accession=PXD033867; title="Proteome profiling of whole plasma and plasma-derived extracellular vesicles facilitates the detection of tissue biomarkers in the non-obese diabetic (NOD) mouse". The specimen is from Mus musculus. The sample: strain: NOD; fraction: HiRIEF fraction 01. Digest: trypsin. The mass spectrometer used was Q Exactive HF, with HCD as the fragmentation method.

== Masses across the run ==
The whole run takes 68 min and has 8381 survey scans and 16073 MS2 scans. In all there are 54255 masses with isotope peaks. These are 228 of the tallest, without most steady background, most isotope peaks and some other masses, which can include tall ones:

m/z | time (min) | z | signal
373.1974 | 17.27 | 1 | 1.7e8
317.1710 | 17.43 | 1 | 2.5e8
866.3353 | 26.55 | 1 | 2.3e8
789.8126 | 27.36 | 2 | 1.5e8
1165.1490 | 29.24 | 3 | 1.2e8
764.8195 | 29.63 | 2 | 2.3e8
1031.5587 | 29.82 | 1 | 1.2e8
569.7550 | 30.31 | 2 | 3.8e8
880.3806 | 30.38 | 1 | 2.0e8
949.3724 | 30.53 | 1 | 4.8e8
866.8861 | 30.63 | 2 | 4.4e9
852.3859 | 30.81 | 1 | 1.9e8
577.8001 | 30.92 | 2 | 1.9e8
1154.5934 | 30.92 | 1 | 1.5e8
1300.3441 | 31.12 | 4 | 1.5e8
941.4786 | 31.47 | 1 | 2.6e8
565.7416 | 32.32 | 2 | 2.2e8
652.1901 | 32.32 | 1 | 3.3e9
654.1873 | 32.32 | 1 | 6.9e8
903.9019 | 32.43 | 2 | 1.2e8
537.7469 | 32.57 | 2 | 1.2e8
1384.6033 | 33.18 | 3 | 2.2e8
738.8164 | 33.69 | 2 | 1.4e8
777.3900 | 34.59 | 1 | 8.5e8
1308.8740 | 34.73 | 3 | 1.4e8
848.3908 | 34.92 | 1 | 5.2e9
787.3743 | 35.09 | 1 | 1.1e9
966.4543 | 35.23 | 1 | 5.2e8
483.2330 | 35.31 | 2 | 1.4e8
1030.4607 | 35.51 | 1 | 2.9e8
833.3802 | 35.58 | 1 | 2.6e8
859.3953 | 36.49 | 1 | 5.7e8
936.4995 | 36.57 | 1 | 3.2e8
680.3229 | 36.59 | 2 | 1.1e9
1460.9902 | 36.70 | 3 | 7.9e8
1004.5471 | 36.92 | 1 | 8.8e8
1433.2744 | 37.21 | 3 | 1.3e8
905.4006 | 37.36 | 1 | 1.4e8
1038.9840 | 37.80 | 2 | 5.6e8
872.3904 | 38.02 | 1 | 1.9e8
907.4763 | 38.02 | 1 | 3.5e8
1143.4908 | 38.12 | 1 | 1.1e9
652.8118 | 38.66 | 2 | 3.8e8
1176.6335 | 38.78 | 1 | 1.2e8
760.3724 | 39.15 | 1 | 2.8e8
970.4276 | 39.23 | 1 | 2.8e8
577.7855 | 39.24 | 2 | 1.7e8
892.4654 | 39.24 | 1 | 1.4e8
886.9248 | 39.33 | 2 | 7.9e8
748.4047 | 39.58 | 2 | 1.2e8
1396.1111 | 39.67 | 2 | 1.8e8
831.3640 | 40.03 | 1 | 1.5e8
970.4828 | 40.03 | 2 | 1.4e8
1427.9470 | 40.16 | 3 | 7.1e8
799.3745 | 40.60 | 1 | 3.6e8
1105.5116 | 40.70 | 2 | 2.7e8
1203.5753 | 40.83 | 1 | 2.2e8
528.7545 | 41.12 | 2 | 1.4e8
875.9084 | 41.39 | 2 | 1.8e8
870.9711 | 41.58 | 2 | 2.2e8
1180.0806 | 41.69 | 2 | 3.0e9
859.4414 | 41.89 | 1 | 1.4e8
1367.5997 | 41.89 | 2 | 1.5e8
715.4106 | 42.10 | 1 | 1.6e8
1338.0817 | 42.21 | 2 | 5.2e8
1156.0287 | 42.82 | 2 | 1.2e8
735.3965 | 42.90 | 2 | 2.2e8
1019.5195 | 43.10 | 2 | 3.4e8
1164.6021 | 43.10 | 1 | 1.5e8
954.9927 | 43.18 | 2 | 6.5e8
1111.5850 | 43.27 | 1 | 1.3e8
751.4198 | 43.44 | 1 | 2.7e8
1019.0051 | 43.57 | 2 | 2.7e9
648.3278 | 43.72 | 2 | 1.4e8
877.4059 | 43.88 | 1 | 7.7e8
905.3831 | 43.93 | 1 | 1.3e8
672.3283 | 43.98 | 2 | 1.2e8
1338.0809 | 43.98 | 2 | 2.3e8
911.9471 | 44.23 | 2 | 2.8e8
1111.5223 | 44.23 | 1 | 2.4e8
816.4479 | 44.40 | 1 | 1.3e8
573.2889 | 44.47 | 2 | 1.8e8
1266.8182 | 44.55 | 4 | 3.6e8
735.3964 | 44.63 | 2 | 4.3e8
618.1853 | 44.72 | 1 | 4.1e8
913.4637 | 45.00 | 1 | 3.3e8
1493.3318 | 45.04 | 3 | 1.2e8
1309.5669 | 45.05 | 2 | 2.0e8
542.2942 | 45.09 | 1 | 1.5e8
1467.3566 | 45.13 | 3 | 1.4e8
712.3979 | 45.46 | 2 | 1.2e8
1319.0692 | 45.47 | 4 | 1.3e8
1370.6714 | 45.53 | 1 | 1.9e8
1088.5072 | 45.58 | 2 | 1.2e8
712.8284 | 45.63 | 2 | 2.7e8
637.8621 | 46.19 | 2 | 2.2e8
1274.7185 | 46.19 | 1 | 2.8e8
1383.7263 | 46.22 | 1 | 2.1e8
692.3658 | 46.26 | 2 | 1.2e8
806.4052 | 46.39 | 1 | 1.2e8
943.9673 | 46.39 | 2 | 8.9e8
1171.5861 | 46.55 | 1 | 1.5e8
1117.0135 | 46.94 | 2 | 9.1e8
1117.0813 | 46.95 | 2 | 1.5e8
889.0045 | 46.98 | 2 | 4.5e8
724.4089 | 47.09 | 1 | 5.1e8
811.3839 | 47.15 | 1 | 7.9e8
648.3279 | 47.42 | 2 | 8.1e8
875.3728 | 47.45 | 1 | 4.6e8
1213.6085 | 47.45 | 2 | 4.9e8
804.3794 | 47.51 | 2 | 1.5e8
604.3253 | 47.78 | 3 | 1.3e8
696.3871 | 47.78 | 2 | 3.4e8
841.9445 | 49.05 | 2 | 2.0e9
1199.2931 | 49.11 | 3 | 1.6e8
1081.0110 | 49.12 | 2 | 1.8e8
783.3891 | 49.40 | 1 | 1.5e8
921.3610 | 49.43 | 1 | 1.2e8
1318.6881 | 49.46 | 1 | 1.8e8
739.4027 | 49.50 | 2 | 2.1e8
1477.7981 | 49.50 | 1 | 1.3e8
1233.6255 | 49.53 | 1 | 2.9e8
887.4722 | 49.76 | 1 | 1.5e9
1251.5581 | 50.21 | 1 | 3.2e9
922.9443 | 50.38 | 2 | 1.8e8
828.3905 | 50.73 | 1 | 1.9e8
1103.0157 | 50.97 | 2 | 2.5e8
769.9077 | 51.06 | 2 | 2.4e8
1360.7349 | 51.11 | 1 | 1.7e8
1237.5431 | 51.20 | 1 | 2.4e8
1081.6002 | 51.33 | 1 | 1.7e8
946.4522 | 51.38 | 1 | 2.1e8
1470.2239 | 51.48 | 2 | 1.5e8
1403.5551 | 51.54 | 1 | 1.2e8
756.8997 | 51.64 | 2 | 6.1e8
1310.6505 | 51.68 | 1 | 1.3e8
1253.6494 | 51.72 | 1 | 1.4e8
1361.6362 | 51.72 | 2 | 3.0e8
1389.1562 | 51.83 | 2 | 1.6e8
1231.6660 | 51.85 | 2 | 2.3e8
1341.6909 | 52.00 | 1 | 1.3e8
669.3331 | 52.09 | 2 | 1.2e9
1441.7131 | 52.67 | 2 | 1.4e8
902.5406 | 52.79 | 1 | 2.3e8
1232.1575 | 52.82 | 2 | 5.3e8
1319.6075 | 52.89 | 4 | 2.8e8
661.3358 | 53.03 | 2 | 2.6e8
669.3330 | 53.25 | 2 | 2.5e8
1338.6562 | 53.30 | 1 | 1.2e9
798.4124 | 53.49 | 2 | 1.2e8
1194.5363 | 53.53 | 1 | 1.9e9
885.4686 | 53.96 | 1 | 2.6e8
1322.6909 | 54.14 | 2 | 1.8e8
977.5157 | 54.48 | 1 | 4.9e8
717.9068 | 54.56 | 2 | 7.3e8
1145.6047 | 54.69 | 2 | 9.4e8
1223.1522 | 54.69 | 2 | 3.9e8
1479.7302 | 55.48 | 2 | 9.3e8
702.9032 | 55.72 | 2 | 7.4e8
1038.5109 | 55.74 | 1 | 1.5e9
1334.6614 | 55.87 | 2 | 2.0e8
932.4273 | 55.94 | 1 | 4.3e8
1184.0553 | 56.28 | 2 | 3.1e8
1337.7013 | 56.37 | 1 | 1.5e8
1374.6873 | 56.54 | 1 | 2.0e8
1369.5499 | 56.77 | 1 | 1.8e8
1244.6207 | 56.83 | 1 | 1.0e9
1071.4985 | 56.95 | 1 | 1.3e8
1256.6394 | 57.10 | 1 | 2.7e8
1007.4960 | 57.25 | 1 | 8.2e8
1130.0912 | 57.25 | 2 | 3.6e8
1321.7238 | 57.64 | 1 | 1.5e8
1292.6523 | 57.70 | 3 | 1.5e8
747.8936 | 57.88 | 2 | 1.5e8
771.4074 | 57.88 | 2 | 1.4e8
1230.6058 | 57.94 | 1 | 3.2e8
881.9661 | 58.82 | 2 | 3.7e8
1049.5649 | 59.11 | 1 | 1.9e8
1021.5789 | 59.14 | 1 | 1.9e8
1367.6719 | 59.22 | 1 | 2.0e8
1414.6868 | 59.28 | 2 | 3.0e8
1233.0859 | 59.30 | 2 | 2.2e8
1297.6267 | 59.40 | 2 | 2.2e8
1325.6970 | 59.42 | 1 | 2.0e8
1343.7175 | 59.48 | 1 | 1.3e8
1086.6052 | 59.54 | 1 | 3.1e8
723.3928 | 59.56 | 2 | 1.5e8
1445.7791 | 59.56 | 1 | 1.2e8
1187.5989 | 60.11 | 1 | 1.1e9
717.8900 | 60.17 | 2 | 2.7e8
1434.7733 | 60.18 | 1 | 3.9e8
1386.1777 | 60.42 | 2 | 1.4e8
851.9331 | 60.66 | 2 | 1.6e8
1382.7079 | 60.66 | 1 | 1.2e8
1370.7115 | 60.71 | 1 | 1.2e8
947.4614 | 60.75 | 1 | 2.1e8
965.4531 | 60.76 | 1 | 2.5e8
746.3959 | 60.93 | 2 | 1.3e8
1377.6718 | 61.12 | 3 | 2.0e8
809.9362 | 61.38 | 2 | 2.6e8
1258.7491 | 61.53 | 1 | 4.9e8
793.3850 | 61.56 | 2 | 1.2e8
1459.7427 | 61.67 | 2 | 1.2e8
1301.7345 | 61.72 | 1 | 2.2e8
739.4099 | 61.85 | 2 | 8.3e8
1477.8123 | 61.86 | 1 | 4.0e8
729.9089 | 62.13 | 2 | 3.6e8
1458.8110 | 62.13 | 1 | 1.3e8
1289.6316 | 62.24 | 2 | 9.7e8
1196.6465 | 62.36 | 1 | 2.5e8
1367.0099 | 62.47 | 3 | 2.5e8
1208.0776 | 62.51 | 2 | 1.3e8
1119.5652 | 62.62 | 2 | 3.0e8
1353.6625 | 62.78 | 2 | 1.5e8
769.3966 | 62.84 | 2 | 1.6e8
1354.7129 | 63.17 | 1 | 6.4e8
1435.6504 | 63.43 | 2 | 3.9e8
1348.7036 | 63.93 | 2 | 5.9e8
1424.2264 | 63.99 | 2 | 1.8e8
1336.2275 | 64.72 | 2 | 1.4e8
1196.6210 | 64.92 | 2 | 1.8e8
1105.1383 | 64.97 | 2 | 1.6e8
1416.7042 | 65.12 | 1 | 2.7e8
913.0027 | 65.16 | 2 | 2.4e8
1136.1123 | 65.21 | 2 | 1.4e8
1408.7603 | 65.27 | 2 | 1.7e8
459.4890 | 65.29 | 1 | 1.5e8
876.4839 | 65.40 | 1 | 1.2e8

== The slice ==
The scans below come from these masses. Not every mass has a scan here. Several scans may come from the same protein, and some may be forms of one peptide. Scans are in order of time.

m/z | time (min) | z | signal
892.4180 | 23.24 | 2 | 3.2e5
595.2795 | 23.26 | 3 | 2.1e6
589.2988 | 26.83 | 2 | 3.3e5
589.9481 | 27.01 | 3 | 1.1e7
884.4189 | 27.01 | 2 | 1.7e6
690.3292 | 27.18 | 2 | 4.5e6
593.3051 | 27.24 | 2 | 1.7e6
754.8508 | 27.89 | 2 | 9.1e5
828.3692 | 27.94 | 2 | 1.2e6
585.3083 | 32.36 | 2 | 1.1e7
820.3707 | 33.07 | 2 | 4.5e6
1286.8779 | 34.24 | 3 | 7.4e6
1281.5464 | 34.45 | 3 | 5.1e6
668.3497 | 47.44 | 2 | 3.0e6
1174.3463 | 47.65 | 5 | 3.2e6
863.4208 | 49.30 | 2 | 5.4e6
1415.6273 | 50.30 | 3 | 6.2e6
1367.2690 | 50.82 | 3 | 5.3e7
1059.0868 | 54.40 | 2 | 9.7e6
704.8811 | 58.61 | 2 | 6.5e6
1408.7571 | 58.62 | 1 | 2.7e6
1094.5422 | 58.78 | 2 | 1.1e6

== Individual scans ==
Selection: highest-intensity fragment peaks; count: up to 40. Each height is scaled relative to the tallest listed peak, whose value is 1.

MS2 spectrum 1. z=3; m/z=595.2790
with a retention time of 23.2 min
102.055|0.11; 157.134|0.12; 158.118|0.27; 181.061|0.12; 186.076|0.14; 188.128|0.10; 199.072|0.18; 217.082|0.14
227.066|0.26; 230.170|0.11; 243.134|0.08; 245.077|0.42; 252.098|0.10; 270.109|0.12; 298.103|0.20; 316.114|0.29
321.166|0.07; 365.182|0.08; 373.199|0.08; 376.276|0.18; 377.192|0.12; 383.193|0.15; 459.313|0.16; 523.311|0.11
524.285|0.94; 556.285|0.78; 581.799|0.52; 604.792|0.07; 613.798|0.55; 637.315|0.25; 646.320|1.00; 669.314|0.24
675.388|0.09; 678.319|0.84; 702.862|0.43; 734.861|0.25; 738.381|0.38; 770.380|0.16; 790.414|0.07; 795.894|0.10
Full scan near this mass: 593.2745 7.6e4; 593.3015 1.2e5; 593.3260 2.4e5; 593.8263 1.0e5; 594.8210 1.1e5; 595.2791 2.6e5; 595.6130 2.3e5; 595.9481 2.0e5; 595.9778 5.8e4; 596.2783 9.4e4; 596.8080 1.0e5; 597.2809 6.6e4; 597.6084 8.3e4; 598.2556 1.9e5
Possible identities:
1. EDALEDTRDSEM(ox)K(tmt) (99%)
Ions assigned:
102.055: a1
217.082: a2
227.066: b2-H2O
230.170: cleaved tag
243.134: int(LE)
245.077: b2
298.103: b3-H2O
316.114: b3
376.276: y1
459.313: y2-CH4SO
523.311: y2
524.285: y7-CH4SO 2+
556.285: y7 2+
581.799: y8-CH4SO 2+
604.792: y8-H2O 2+
613.798: y8 2+
646.320: y9-CH4SO 2+
669.314: y9-H2O 2+
675.388: y4-CH4SO
678.319: y9 2+
702.862: y10-CH4SO 2+
734.861: y10 2+
738.381: y11-CH4SO 2+
770.380: y11 2+
790.414: y5-CH4SO

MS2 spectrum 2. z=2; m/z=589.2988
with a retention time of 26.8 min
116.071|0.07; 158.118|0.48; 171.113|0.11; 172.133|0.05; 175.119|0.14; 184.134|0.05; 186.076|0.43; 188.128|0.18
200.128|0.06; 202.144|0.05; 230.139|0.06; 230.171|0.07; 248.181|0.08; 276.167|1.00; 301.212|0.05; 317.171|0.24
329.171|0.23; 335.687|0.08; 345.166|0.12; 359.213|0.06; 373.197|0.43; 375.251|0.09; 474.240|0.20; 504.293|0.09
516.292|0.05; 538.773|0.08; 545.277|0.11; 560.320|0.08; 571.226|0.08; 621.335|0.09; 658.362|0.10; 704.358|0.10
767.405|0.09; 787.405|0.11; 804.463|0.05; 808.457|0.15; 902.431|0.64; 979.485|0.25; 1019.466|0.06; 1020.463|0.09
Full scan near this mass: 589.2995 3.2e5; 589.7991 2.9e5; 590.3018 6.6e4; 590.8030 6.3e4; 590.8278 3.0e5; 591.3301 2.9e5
Possible identities:
1. (tmt)-EDALEDTR (99%)
Ions assigned:
175.119: y1
230.171: cleaved tag
276.167: y2
359.213: b1
474.240: b2
545.277: b3
658.362: b4
704.358: y6
787.405: b5
902.431: b6

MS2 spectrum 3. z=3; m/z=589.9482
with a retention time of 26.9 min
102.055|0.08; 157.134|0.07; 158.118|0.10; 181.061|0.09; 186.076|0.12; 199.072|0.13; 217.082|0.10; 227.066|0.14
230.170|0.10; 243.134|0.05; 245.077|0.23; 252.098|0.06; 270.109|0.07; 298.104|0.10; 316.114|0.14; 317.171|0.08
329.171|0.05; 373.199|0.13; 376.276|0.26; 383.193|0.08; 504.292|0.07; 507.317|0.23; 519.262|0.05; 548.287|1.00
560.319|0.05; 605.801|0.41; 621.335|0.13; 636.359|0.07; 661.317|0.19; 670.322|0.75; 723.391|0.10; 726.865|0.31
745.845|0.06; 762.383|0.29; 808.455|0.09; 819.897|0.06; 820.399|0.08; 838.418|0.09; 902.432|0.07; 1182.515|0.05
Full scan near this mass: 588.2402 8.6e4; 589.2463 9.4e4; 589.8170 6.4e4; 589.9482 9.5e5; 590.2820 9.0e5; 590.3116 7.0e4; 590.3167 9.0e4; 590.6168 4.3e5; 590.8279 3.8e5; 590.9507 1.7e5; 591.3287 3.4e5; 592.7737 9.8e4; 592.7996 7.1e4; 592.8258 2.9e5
Against scan 1, this peptide measures about 15.99 Da lighter. Recurring here: scan 1's b2, b3 and y1. Shifted by that mass, divided by the ion's charge: that scan's y2 to 507.317, y7 2+ to 548.287, y8 2+ to 605.801, y9 2+ to 670.322, y10 2+ to 726.865.
Possible identities:
1. EDALEDTRDSEMK(tmt) (99%)
Ions assigned:
102.055: a1
217.082: a2
227.066: b2-H2O
230.170: cleaved tag
243.134: int(LE)
245.077: b2
298.104: b3-H2O
316.114: b3
376.276: y1
507.317: y2
548.287: y7 2+
605.801: y8 2+
636.359: y3
661.317: y9-H2O 2+
670.322: y9 2+
723.391: y4
726.865: y10 2+
762.383: y11 2+
819.897: y12 2+
820.399: y12 2+ isotope
838.418: y5

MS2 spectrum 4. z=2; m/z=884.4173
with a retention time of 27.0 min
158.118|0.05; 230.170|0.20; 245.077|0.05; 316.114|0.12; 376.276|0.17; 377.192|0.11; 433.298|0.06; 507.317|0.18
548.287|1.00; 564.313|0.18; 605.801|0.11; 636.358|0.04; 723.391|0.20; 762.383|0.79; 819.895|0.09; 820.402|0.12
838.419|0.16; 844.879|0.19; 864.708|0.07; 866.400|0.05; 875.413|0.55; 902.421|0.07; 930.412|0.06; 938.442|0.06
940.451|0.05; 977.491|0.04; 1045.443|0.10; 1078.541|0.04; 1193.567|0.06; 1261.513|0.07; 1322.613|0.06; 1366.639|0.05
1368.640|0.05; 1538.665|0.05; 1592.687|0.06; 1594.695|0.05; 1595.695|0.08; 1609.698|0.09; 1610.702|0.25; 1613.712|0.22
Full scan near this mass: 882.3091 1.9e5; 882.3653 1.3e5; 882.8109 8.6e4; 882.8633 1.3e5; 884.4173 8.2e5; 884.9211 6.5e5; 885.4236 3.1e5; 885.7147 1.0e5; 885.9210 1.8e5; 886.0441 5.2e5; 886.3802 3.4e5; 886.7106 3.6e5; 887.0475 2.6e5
The same neutral mass as scan 3, in a different charge state and at about the same time. The peaks in common include that scan's y2, y3, y4, y5, y7 2+, y8 2+, y11 2+ and y12 2+.
Possible identities:
1. EDALEDTRDSEMK(tmt) (99%)
Ions assigned:
230.170: cleaved tag
245.077: b2
316.114: b3
376.276: y1
507.317: y2
548.287: y7 2+
605.801: y8 2+
636.358: y3
723.391: y4
762.383: y11 2+
819.895: y12 2+
820.402: y5-H2O
838.419: y5
875.413: parent-H2O 2+
902.421: a8
930.412: b8
977.491: y6-NH3
1045.443: b9
1078.541: y7-NH3
1193.567: y8-NH3
1261.513: b11
1322.613: y9-NH3

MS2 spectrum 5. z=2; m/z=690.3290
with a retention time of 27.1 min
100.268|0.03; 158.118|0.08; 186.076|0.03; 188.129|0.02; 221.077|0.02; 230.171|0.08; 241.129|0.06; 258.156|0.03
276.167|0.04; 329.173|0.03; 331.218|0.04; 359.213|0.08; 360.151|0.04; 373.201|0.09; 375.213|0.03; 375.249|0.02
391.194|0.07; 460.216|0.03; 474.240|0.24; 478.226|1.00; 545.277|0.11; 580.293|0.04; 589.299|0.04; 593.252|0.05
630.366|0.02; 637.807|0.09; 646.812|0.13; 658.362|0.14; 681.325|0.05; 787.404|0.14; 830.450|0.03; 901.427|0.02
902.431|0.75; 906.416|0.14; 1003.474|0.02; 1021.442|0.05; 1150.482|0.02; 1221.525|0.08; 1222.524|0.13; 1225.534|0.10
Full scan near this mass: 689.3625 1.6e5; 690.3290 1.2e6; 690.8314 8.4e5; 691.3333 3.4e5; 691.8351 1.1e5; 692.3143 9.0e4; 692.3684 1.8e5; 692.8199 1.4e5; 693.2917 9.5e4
Compared with scan 2, the neutral mass is about 202.06 Da heavier. The peaks in common include that scan's b1, b2, b3, b4, b5 and b6. Moved by the same mass: that scan's y2 to 478.226 (y4 here), y6 to 906.416 (y8 here).
Possible identities:
1. (tmt)-EDALEDTRDS (99%)
Ions assigned:
221.077: y2
230.171: cleaved tag
258.156: int(TR)
331.218: a1
359.213: b1
360.151: y3-NH3
460.216: y4-H2O
474.240: b2
478.226: y4
545.277: b3
580.293: b8 2+
593.252: y5
630.366: a4
637.807: b9 2+
658.362: b4
681.325: parent-H2O 2+
787.404: b5
902.431: b6
906.416: y8
1003.474: b7
1021.442: y9

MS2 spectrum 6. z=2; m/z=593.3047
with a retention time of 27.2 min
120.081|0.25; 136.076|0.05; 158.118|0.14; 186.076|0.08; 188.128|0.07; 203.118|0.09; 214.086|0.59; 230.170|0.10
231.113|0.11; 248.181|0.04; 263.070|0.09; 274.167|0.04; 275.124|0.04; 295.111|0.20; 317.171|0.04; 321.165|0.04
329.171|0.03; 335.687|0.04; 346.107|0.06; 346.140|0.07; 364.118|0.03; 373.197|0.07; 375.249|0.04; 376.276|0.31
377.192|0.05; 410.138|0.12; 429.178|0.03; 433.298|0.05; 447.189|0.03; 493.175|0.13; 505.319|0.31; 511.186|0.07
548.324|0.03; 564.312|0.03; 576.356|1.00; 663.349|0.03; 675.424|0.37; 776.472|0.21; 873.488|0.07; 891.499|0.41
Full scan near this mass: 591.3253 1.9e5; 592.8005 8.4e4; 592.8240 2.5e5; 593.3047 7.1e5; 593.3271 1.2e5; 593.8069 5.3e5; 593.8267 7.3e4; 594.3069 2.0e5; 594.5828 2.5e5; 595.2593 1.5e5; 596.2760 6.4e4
Possible identities:
1. FM(ox)DTVAEK(tmt) (99%)
Ions assigned:
120.081: imm. F
230.170: cleaved tag
231.113: b2-CH4SO
263.070: int(M(ox)D)
295.111: b2
346.107: int(M(ox)DT-H2O)
346.140: b3-CH4SO
364.118: int(M(ox)DT)
376.276: y1
410.138: b3
447.189: b4-CH4SO
493.175: b4-H2O
505.319: y2
511.186: b4
576.356: y3
675.424: y4
776.472: y5
873.488: y6-H2O
891.499: y6

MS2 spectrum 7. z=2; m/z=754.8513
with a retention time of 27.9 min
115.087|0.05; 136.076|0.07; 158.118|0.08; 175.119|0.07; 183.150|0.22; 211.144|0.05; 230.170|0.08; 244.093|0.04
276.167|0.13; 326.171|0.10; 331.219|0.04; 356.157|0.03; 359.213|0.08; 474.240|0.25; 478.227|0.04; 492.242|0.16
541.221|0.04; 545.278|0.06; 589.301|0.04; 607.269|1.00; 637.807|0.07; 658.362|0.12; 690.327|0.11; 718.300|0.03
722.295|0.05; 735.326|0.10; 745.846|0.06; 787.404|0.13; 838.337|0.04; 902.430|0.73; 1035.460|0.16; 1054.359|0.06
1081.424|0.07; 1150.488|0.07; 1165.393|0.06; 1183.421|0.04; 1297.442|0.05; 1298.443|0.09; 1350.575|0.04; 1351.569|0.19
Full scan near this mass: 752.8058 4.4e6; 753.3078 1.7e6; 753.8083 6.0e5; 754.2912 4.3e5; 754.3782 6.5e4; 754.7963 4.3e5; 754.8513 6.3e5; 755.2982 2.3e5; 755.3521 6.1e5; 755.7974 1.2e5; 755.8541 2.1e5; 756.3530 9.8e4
Compared with scan 5, the neutral mass is about 129.04 Da heavier. Recurring here: scan 5's b1, b2, b3, b4, b5, b6 and b9 2+. Shifted by that mass: scan 5's y4 to 607.269 (y5 here), y5 to 722.295 (y6 here), y8 to 1035.460 (y9 here), y9 to 1150.488 (y10 here).
Possible identities:
1. (tmt)-EDALEDTRDSE (99%)
Ions assigned:
230.170: cleaved tag
331.219: a1
359.213: b1
474.240: b2
545.278: b3
607.269: y5
637.807: b9 2+
658.362: b4
722.295: y6
745.846: parent-H2O 2+
787.404: b5
902.430: b6
1035.460: y9
1150.488: y10

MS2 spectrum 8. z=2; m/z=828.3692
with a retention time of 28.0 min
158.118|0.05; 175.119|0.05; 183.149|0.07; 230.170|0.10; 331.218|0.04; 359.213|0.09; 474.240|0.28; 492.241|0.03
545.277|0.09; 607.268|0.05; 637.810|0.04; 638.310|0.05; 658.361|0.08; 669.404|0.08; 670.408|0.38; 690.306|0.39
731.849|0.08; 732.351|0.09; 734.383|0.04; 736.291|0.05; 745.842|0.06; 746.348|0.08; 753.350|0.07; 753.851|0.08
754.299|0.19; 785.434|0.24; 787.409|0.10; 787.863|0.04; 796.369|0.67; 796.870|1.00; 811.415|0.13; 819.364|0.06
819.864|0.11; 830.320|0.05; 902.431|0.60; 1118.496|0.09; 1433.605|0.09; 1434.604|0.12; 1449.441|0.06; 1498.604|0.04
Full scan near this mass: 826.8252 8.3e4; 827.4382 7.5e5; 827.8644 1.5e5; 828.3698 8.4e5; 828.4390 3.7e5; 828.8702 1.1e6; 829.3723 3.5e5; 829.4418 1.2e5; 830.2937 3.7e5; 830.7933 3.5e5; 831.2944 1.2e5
Compared with scan 7, this peptide measures about 147.04 Da heavier. Recurring here: that scan's b1, b2, b3, b4, b5, b6 and b9 2+. Shifted by that mass: that scan's y5 to 754.299 (y6 here).
Possible identities:
1. (tmt)-EDALEDTRDSEM(ox) (99%)
Ions assigned:
230.170: cleaved tag
331.218: a1
359.213: b1
474.240: b2
545.277: b3
637.810: b9 2+
638.310: b9 2+ isotope
658.361: b4
690.306: y6-CH4SO
736.291: y6-H2O
745.842: b11 2+
746.348: b11 2+ isotope
754.299: y6
787.409: b5
796.369: parent-CH4SO 2+
796.870: parent-CH4SO 2+ isotope
819.364: parent-H2O 2+
819.864: parent-H2O 2+ isotope
902.431: b6
1118.496: y10-CH4SO

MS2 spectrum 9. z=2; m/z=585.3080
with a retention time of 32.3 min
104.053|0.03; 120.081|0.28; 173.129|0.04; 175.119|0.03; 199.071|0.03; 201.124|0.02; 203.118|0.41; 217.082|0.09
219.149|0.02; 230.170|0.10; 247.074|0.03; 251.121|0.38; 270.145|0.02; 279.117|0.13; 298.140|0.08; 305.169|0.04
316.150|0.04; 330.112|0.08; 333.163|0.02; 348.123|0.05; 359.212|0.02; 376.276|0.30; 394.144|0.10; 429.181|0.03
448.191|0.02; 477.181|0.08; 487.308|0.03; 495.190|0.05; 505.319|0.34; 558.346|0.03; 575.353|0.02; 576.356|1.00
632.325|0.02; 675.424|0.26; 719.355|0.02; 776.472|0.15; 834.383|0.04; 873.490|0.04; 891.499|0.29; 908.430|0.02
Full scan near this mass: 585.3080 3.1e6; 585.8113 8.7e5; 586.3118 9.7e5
Compared with scan 6, the neutral mass is about 15.99 Da lighter. The peaks in common include that scan's y1, y2, y3, y4, y5 and y6. Moved by the same mass: scan 6's b2 to 279.117, b3 to 394.144, b4 to 495.190.
Possible identities:
1. FMDTVAEK(tmt) (99%)
Ions assigned:
104.053: imm. M
120.081: imm. F
173.129: int(TV-CO)
199.071: int(DT-H2O)
201.124: int(TV)
217.082: int(DT)
230.170: cleaved tag
247.074: int(MD)
251.121: a2
279.117: b2
298.140: int(DTV-H2O)
316.150: int(DTV)
330.112: int(MDT-H2O)
348.123: int(MDT)
376.276: y1
394.144: b3
477.181: b4-H2O
487.308: y2-H2O
495.190: b4
505.319: y2
558.346: y3-H2O
576.356: y3
675.424: y4
776.472: y5
873.490: y6-H2O
891.499: y6

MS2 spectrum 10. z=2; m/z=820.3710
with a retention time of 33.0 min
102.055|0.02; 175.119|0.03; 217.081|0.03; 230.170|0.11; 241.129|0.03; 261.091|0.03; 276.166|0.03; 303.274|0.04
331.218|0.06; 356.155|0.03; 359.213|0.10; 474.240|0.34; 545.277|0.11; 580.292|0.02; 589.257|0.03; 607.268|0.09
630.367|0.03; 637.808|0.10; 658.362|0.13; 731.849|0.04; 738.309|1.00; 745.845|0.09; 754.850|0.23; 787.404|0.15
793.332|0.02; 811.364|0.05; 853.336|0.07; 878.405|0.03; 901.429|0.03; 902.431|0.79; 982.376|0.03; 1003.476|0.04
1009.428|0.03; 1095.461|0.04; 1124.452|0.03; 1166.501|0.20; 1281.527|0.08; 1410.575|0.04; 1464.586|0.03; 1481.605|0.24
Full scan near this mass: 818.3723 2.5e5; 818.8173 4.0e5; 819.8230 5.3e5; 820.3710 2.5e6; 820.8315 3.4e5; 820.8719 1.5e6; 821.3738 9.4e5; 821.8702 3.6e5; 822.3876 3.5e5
Compared with scan 8, the neutral mass is about 16.00 Da lighter. Recurring here: scan 8's b1, b2, b3, b4, b5, b6, b9 2+ and b11 2+. Moved by the same mass: scan 8's y6 to 738.309.
Possible identities:
1. (tmt)-EDALEDTRDSEM (99%)
Ions assigned:
102.055: imm. E
217.081: int(DT)
230.170: cleaved tag
261.091: y2-H2O
331.218: a1
359.213: b1
474.240: b2
545.277: b3
580.292: b8 2+
630.367: a4
637.808: b9 2+
658.362: b4
738.309: y6
745.845: b11 2+
787.404: b5
811.364: parent-H2O 2+
853.336: y7
902.431: b6
982.376: y8
1003.476: b7
1095.461: y9
1166.501: y10
1281.527: y11

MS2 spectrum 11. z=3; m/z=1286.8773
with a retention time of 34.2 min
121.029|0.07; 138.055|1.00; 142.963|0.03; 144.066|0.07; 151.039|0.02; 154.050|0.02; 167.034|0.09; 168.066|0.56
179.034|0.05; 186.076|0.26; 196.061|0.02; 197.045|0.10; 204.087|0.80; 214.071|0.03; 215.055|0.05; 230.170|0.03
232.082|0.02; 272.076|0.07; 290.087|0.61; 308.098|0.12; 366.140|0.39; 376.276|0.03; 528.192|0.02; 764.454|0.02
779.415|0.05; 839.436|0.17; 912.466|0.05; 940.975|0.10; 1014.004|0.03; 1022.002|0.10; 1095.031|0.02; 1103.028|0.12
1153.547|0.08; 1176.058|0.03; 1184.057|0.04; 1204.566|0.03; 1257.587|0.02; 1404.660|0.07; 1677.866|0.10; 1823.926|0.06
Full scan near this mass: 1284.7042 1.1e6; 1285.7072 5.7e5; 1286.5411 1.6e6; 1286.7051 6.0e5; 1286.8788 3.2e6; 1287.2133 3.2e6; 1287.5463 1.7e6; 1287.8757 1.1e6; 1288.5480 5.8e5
Possible identities: no reliable match

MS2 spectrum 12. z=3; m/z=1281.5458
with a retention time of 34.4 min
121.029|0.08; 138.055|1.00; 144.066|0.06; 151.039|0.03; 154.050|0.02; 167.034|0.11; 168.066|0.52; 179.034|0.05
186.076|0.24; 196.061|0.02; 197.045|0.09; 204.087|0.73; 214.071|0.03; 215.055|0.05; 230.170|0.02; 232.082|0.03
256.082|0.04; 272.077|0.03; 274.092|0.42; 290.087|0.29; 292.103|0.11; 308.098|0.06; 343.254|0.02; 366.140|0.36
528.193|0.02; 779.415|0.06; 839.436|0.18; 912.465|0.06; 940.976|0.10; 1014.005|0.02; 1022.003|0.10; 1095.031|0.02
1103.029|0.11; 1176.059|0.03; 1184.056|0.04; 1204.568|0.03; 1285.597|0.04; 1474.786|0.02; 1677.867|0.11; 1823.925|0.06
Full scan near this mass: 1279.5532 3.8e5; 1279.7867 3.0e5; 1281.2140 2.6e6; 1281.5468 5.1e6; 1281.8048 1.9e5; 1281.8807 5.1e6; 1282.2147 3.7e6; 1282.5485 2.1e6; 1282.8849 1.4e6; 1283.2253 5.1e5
Possible identities: unassigned

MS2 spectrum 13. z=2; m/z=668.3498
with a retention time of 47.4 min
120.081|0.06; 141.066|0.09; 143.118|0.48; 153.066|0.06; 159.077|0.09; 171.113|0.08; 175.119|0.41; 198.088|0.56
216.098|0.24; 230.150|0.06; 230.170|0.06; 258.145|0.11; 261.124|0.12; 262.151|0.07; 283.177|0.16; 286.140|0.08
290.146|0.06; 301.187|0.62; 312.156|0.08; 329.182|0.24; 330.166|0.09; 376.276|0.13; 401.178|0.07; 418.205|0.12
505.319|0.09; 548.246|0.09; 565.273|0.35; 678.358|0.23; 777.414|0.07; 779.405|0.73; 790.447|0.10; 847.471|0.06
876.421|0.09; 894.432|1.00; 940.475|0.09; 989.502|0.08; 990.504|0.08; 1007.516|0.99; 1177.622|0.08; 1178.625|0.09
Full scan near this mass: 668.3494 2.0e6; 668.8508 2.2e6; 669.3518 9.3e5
Possible identities:
1. ASGIIDTLFQDR (99%)
Ions assigned:
120.081: imm. F
141.066: b2-H2O
143.118: int(GI-CO)
159.077: b2
171.113: int(GI)
175.119: y1
198.088: b3-H2O
216.098: b3
258.145: int(SGI)
290.146: y2
301.187: a4
312.156: int(IDT-H2O)
329.182: b4
330.166: int(IDT)
401.178: y3-NH3
418.205: y3
548.246: y4-NH3
565.273: y4
678.358: y5
779.405: y6
876.421: y7-H2O
894.432: y7
989.502: y8-H2O
990.504: y8-H2O isotope
1007.516: y8
1177.622: y10
1178.625: y10 isotope

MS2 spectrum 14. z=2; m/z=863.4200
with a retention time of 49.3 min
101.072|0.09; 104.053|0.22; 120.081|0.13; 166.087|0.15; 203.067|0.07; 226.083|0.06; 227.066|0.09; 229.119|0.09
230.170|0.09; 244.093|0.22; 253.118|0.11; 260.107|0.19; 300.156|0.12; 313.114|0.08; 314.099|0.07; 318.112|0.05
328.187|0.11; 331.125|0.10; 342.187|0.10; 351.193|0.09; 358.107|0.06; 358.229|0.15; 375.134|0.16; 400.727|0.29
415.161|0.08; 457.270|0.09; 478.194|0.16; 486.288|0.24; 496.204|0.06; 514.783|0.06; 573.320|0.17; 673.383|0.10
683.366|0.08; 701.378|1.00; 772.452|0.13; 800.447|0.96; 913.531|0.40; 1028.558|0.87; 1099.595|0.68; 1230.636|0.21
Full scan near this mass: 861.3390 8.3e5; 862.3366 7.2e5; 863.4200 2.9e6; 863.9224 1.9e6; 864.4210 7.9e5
Possible identities:
1. (tmt)-QQSQVLDAMQDSF (99%)
Ions assigned:
101.072: imm. Q
104.053: imm. M
120.081: imm. F
166.087: y1
203.067: int(DS)
229.119: int(LD)
230.170: cleaved tag
244.093: int(QD)
253.118: y2
260.107: int(MQ)
300.156: int(LDA)
313.114: int(QDS-H2O)
318.112: int(DAM)
328.187: int(VLD)
331.125: int(QDS)
358.229: b1
375.134: int(MQD)
478.194: y4-H2O
486.288: b2
496.204: y4
573.320: b3
673.383: a4
683.366: b4-H2O
701.378: b4
772.452: a5
800.447: b5
913.531: b6
1028.558: b7
1099.595: b8
1230.636: b9

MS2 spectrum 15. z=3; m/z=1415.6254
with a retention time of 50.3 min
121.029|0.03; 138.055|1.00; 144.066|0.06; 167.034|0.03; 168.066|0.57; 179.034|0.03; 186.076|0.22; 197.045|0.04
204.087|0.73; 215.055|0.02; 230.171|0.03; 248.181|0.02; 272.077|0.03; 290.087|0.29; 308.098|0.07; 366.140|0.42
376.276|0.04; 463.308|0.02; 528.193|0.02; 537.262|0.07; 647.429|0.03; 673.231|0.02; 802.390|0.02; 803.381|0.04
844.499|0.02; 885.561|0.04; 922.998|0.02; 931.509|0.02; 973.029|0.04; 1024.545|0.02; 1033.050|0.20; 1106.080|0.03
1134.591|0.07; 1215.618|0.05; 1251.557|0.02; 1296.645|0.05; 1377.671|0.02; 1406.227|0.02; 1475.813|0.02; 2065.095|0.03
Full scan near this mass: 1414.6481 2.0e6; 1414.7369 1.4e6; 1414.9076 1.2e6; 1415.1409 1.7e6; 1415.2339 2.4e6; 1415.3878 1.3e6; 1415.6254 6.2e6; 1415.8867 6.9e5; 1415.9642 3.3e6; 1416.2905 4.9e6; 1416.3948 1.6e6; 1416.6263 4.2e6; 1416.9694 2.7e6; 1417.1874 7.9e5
Possible identities: unidentified

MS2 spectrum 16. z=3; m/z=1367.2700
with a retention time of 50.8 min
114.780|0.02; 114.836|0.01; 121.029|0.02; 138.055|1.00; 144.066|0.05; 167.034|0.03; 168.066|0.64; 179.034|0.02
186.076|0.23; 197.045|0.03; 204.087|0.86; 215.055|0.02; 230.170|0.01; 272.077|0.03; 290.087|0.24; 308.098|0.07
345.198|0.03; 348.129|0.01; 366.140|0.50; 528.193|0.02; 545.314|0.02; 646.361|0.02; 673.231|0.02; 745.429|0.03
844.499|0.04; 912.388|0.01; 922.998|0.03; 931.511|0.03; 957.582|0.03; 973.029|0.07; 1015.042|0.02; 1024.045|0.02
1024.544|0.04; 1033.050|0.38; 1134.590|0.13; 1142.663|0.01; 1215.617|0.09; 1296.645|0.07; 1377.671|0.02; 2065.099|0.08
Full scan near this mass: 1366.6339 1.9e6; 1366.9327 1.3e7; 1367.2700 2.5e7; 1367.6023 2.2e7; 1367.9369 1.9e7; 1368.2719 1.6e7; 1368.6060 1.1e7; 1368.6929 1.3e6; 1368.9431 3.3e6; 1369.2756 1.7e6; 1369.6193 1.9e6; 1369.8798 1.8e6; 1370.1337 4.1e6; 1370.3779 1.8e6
Possible identities:
1. (tmt)-DSITVVLGQHFFN(HexNAc4Hex5NeuGc2)R via the M+1 peak (90%)
Ions assigned:
138.055: HexNAc fragment
144.066: HexNAc fragment
168.066: HexNAc-2H2O
186.076: HexNAc-H2O
204.087: HexNAc
230.170: cleaved tag
290.087: NeuGc-H2O
308.098: NeuGc
345.198: b1
366.140: HexHexNAc
528.193: Hex2HexNAc
545.314: b3
646.361: b4
745.429: b5
844.499: b6
931.511: Y0 2+
957.582: b7
1033.050: Y1 2+
1134.590: Y2 2+
1142.663: b9
1215.617: Y3 2+
1296.645: Y4 2+
1377.671: Y5 2+
2065.099: Y1

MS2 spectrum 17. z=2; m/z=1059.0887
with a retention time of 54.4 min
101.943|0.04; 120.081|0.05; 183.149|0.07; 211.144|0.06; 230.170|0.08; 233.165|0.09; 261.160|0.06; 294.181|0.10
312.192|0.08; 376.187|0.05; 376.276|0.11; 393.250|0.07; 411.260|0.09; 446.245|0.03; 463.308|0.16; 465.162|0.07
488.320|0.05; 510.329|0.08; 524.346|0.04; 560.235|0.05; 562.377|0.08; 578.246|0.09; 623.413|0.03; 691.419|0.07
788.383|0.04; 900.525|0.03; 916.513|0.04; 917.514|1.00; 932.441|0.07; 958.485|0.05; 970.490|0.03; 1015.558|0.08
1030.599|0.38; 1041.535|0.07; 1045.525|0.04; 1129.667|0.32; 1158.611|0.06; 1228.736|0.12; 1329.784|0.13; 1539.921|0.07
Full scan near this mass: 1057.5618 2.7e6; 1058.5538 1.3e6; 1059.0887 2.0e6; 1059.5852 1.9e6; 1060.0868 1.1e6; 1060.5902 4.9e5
Possible identities:
1. LFDSDPITVVLPEEVSK(tmt) (99%)
Ions assigned:
120.081: imm. F
183.149: int(PI-CO)
211.144: int(PI)
230.170: cleaved tag
233.165: a2
261.160: b2
294.181: int(PIT-H2O)
312.192: int(PIT)
376.187: b3
376.276: y1
411.260: int(PITV)
463.308: y2
465.162: int(FDSD)
510.329: int(PITVV)
560.235: b5-H2O
562.377: y3
578.246: b5
623.413: int(PITVVL)
691.419: y4
788.383: b7
917.514: y6
970.490: b9-H2O
1030.599: y7
1129.667: y8
1228.736: y9
1329.784: y10
1539.921: y12

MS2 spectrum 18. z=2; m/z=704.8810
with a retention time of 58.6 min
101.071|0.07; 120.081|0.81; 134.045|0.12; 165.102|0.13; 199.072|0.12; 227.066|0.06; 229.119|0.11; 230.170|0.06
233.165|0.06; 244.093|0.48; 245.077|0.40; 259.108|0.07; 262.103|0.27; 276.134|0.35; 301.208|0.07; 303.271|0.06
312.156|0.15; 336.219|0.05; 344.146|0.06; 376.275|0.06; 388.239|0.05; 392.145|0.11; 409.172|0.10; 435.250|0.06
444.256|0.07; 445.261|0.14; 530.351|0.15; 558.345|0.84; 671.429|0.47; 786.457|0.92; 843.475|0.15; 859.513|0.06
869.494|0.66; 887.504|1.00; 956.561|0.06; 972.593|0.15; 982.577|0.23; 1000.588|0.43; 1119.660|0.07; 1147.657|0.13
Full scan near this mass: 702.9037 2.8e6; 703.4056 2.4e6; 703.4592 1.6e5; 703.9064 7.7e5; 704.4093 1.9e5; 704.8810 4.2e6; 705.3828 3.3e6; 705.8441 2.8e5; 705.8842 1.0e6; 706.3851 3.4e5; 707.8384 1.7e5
Possible identities:
1. (tmt)-ASGIIDTLFQD (99%)
Ions assigned:
101.071: imm. Q
120.081: imm. F
134.045: y1
229.119: int(ID)
230.170: cleaved tag
244.093: y2-H2O
245.077: y2-NH3
262.103: y2
276.134: int(FQ)
301.208: b1
388.239: b2
392.145: y3-NH3
409.172: y3
445.261: b3
530.351: a4
558.345: b4
671.429: b5
786.457: b6
859.513: a7
869.494: b7-H2O
887.504: b7
972.593: a8
982.577: b8-H2O
1000.588: b8
1119.660: a9
1147.657: b9

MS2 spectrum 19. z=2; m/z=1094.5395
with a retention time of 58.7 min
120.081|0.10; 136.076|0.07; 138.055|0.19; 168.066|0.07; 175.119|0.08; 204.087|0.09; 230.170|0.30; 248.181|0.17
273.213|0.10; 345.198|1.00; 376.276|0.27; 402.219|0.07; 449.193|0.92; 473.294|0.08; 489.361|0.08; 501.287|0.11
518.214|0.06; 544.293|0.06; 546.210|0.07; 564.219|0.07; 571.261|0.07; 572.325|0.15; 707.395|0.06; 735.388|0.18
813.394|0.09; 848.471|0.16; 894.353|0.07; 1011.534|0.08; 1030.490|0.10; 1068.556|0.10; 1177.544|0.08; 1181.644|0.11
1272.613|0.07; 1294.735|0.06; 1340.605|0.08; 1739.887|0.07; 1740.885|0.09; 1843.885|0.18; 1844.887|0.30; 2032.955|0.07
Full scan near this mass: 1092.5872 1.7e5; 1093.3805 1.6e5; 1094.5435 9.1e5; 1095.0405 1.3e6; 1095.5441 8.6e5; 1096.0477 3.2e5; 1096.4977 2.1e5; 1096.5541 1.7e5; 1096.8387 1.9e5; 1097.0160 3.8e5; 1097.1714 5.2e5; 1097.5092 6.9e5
Possible identities:
1. (tmt)-N(deam)GVAYLYGIISWGDGC(cam)GR (99%)
Ions assigned:
136.076: imm. Y
175.119: y1
230.170: cleaved tag
345.198: b1
402.219: b2
449.193: y4
473.294: a3
501.287: b3
546.210: y5-H2O
564.219: y5
572.325: b4
707.395: a5
735.388: b5
848.471: b6
894.353: y8
1011.534: b7
1068.556: b8
1177.544: y11
1181.644: b9
1294.735: b10
1340.605: y12
1739.887: b14
1740.885: b14 isotope
1843.885: y17
1844.887: y17 isotope

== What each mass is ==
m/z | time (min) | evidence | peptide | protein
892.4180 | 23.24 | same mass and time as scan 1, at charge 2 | EDALEDTRDSEM(ox)K(tmt) | Clu
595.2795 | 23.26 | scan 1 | EDALEDTRDSEM(ox)K(tmt) | Clu
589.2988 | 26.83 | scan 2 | (tmt)-EDALEDTR | Clu
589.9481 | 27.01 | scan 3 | EDALEDTRDSEMK(tmt) | Clu
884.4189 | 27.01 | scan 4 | EDALEDTRDSEMK(tmt) | Clu
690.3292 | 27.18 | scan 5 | (tmt)-EDALEDTRDS | Clu
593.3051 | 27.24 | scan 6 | FM(ox)DTVAEK(tmt) | Clu
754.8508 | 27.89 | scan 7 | (tmt)-EDALEDTRDSE | Clu
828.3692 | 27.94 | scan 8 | (tmt)-EDALEDTRDSEM(ox) | Clu
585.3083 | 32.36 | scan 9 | FMDTVAEK(tmt) | Clu
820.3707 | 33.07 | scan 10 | (tmt)-EDALEDTRDSEM | Clu
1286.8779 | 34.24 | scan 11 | unknown | -
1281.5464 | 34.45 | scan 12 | unknown | -
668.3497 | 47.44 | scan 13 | ASGIIDTLFQDR | Clu
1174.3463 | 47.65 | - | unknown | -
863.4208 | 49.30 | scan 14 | (tmt)-QQSQVLDAMQDSF | Clu
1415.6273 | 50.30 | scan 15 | unknown | -
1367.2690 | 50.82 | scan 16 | (tmt)-DSITVVLGQHFFN(HexNAc4Hex5NeuGc2)R via the M+1 peak | Hgfac
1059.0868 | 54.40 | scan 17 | LFDSDPITVVLPEEVSK(tmt) | Clu
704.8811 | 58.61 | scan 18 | (tmt)-ASGIIDTLFQD | Clu
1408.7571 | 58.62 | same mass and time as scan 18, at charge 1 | (tmt)-ASGIIDTLFQD | Clu
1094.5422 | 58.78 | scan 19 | (tmt)-N(deam)GVAYLYGIISWGDGC(cam)GR | Hgfac

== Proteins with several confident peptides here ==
- Scans 1, 2, 3, 4, 5, 6, 7, 8, 9, 10, 13, 14, 17 and 18: 10 peptides of Clusterin (Clu, Q06890). These scans cover residues 81-93, 167-179, 182-193, 408-424 and 429-436 of its 448 residues.
- Scans 16 and 19: 2 peptides of Hepatocyte growth factor activator serine protease (Hgfac, Q9R098). These scans cover residues 454-467 and 605-622 of its 653 residues.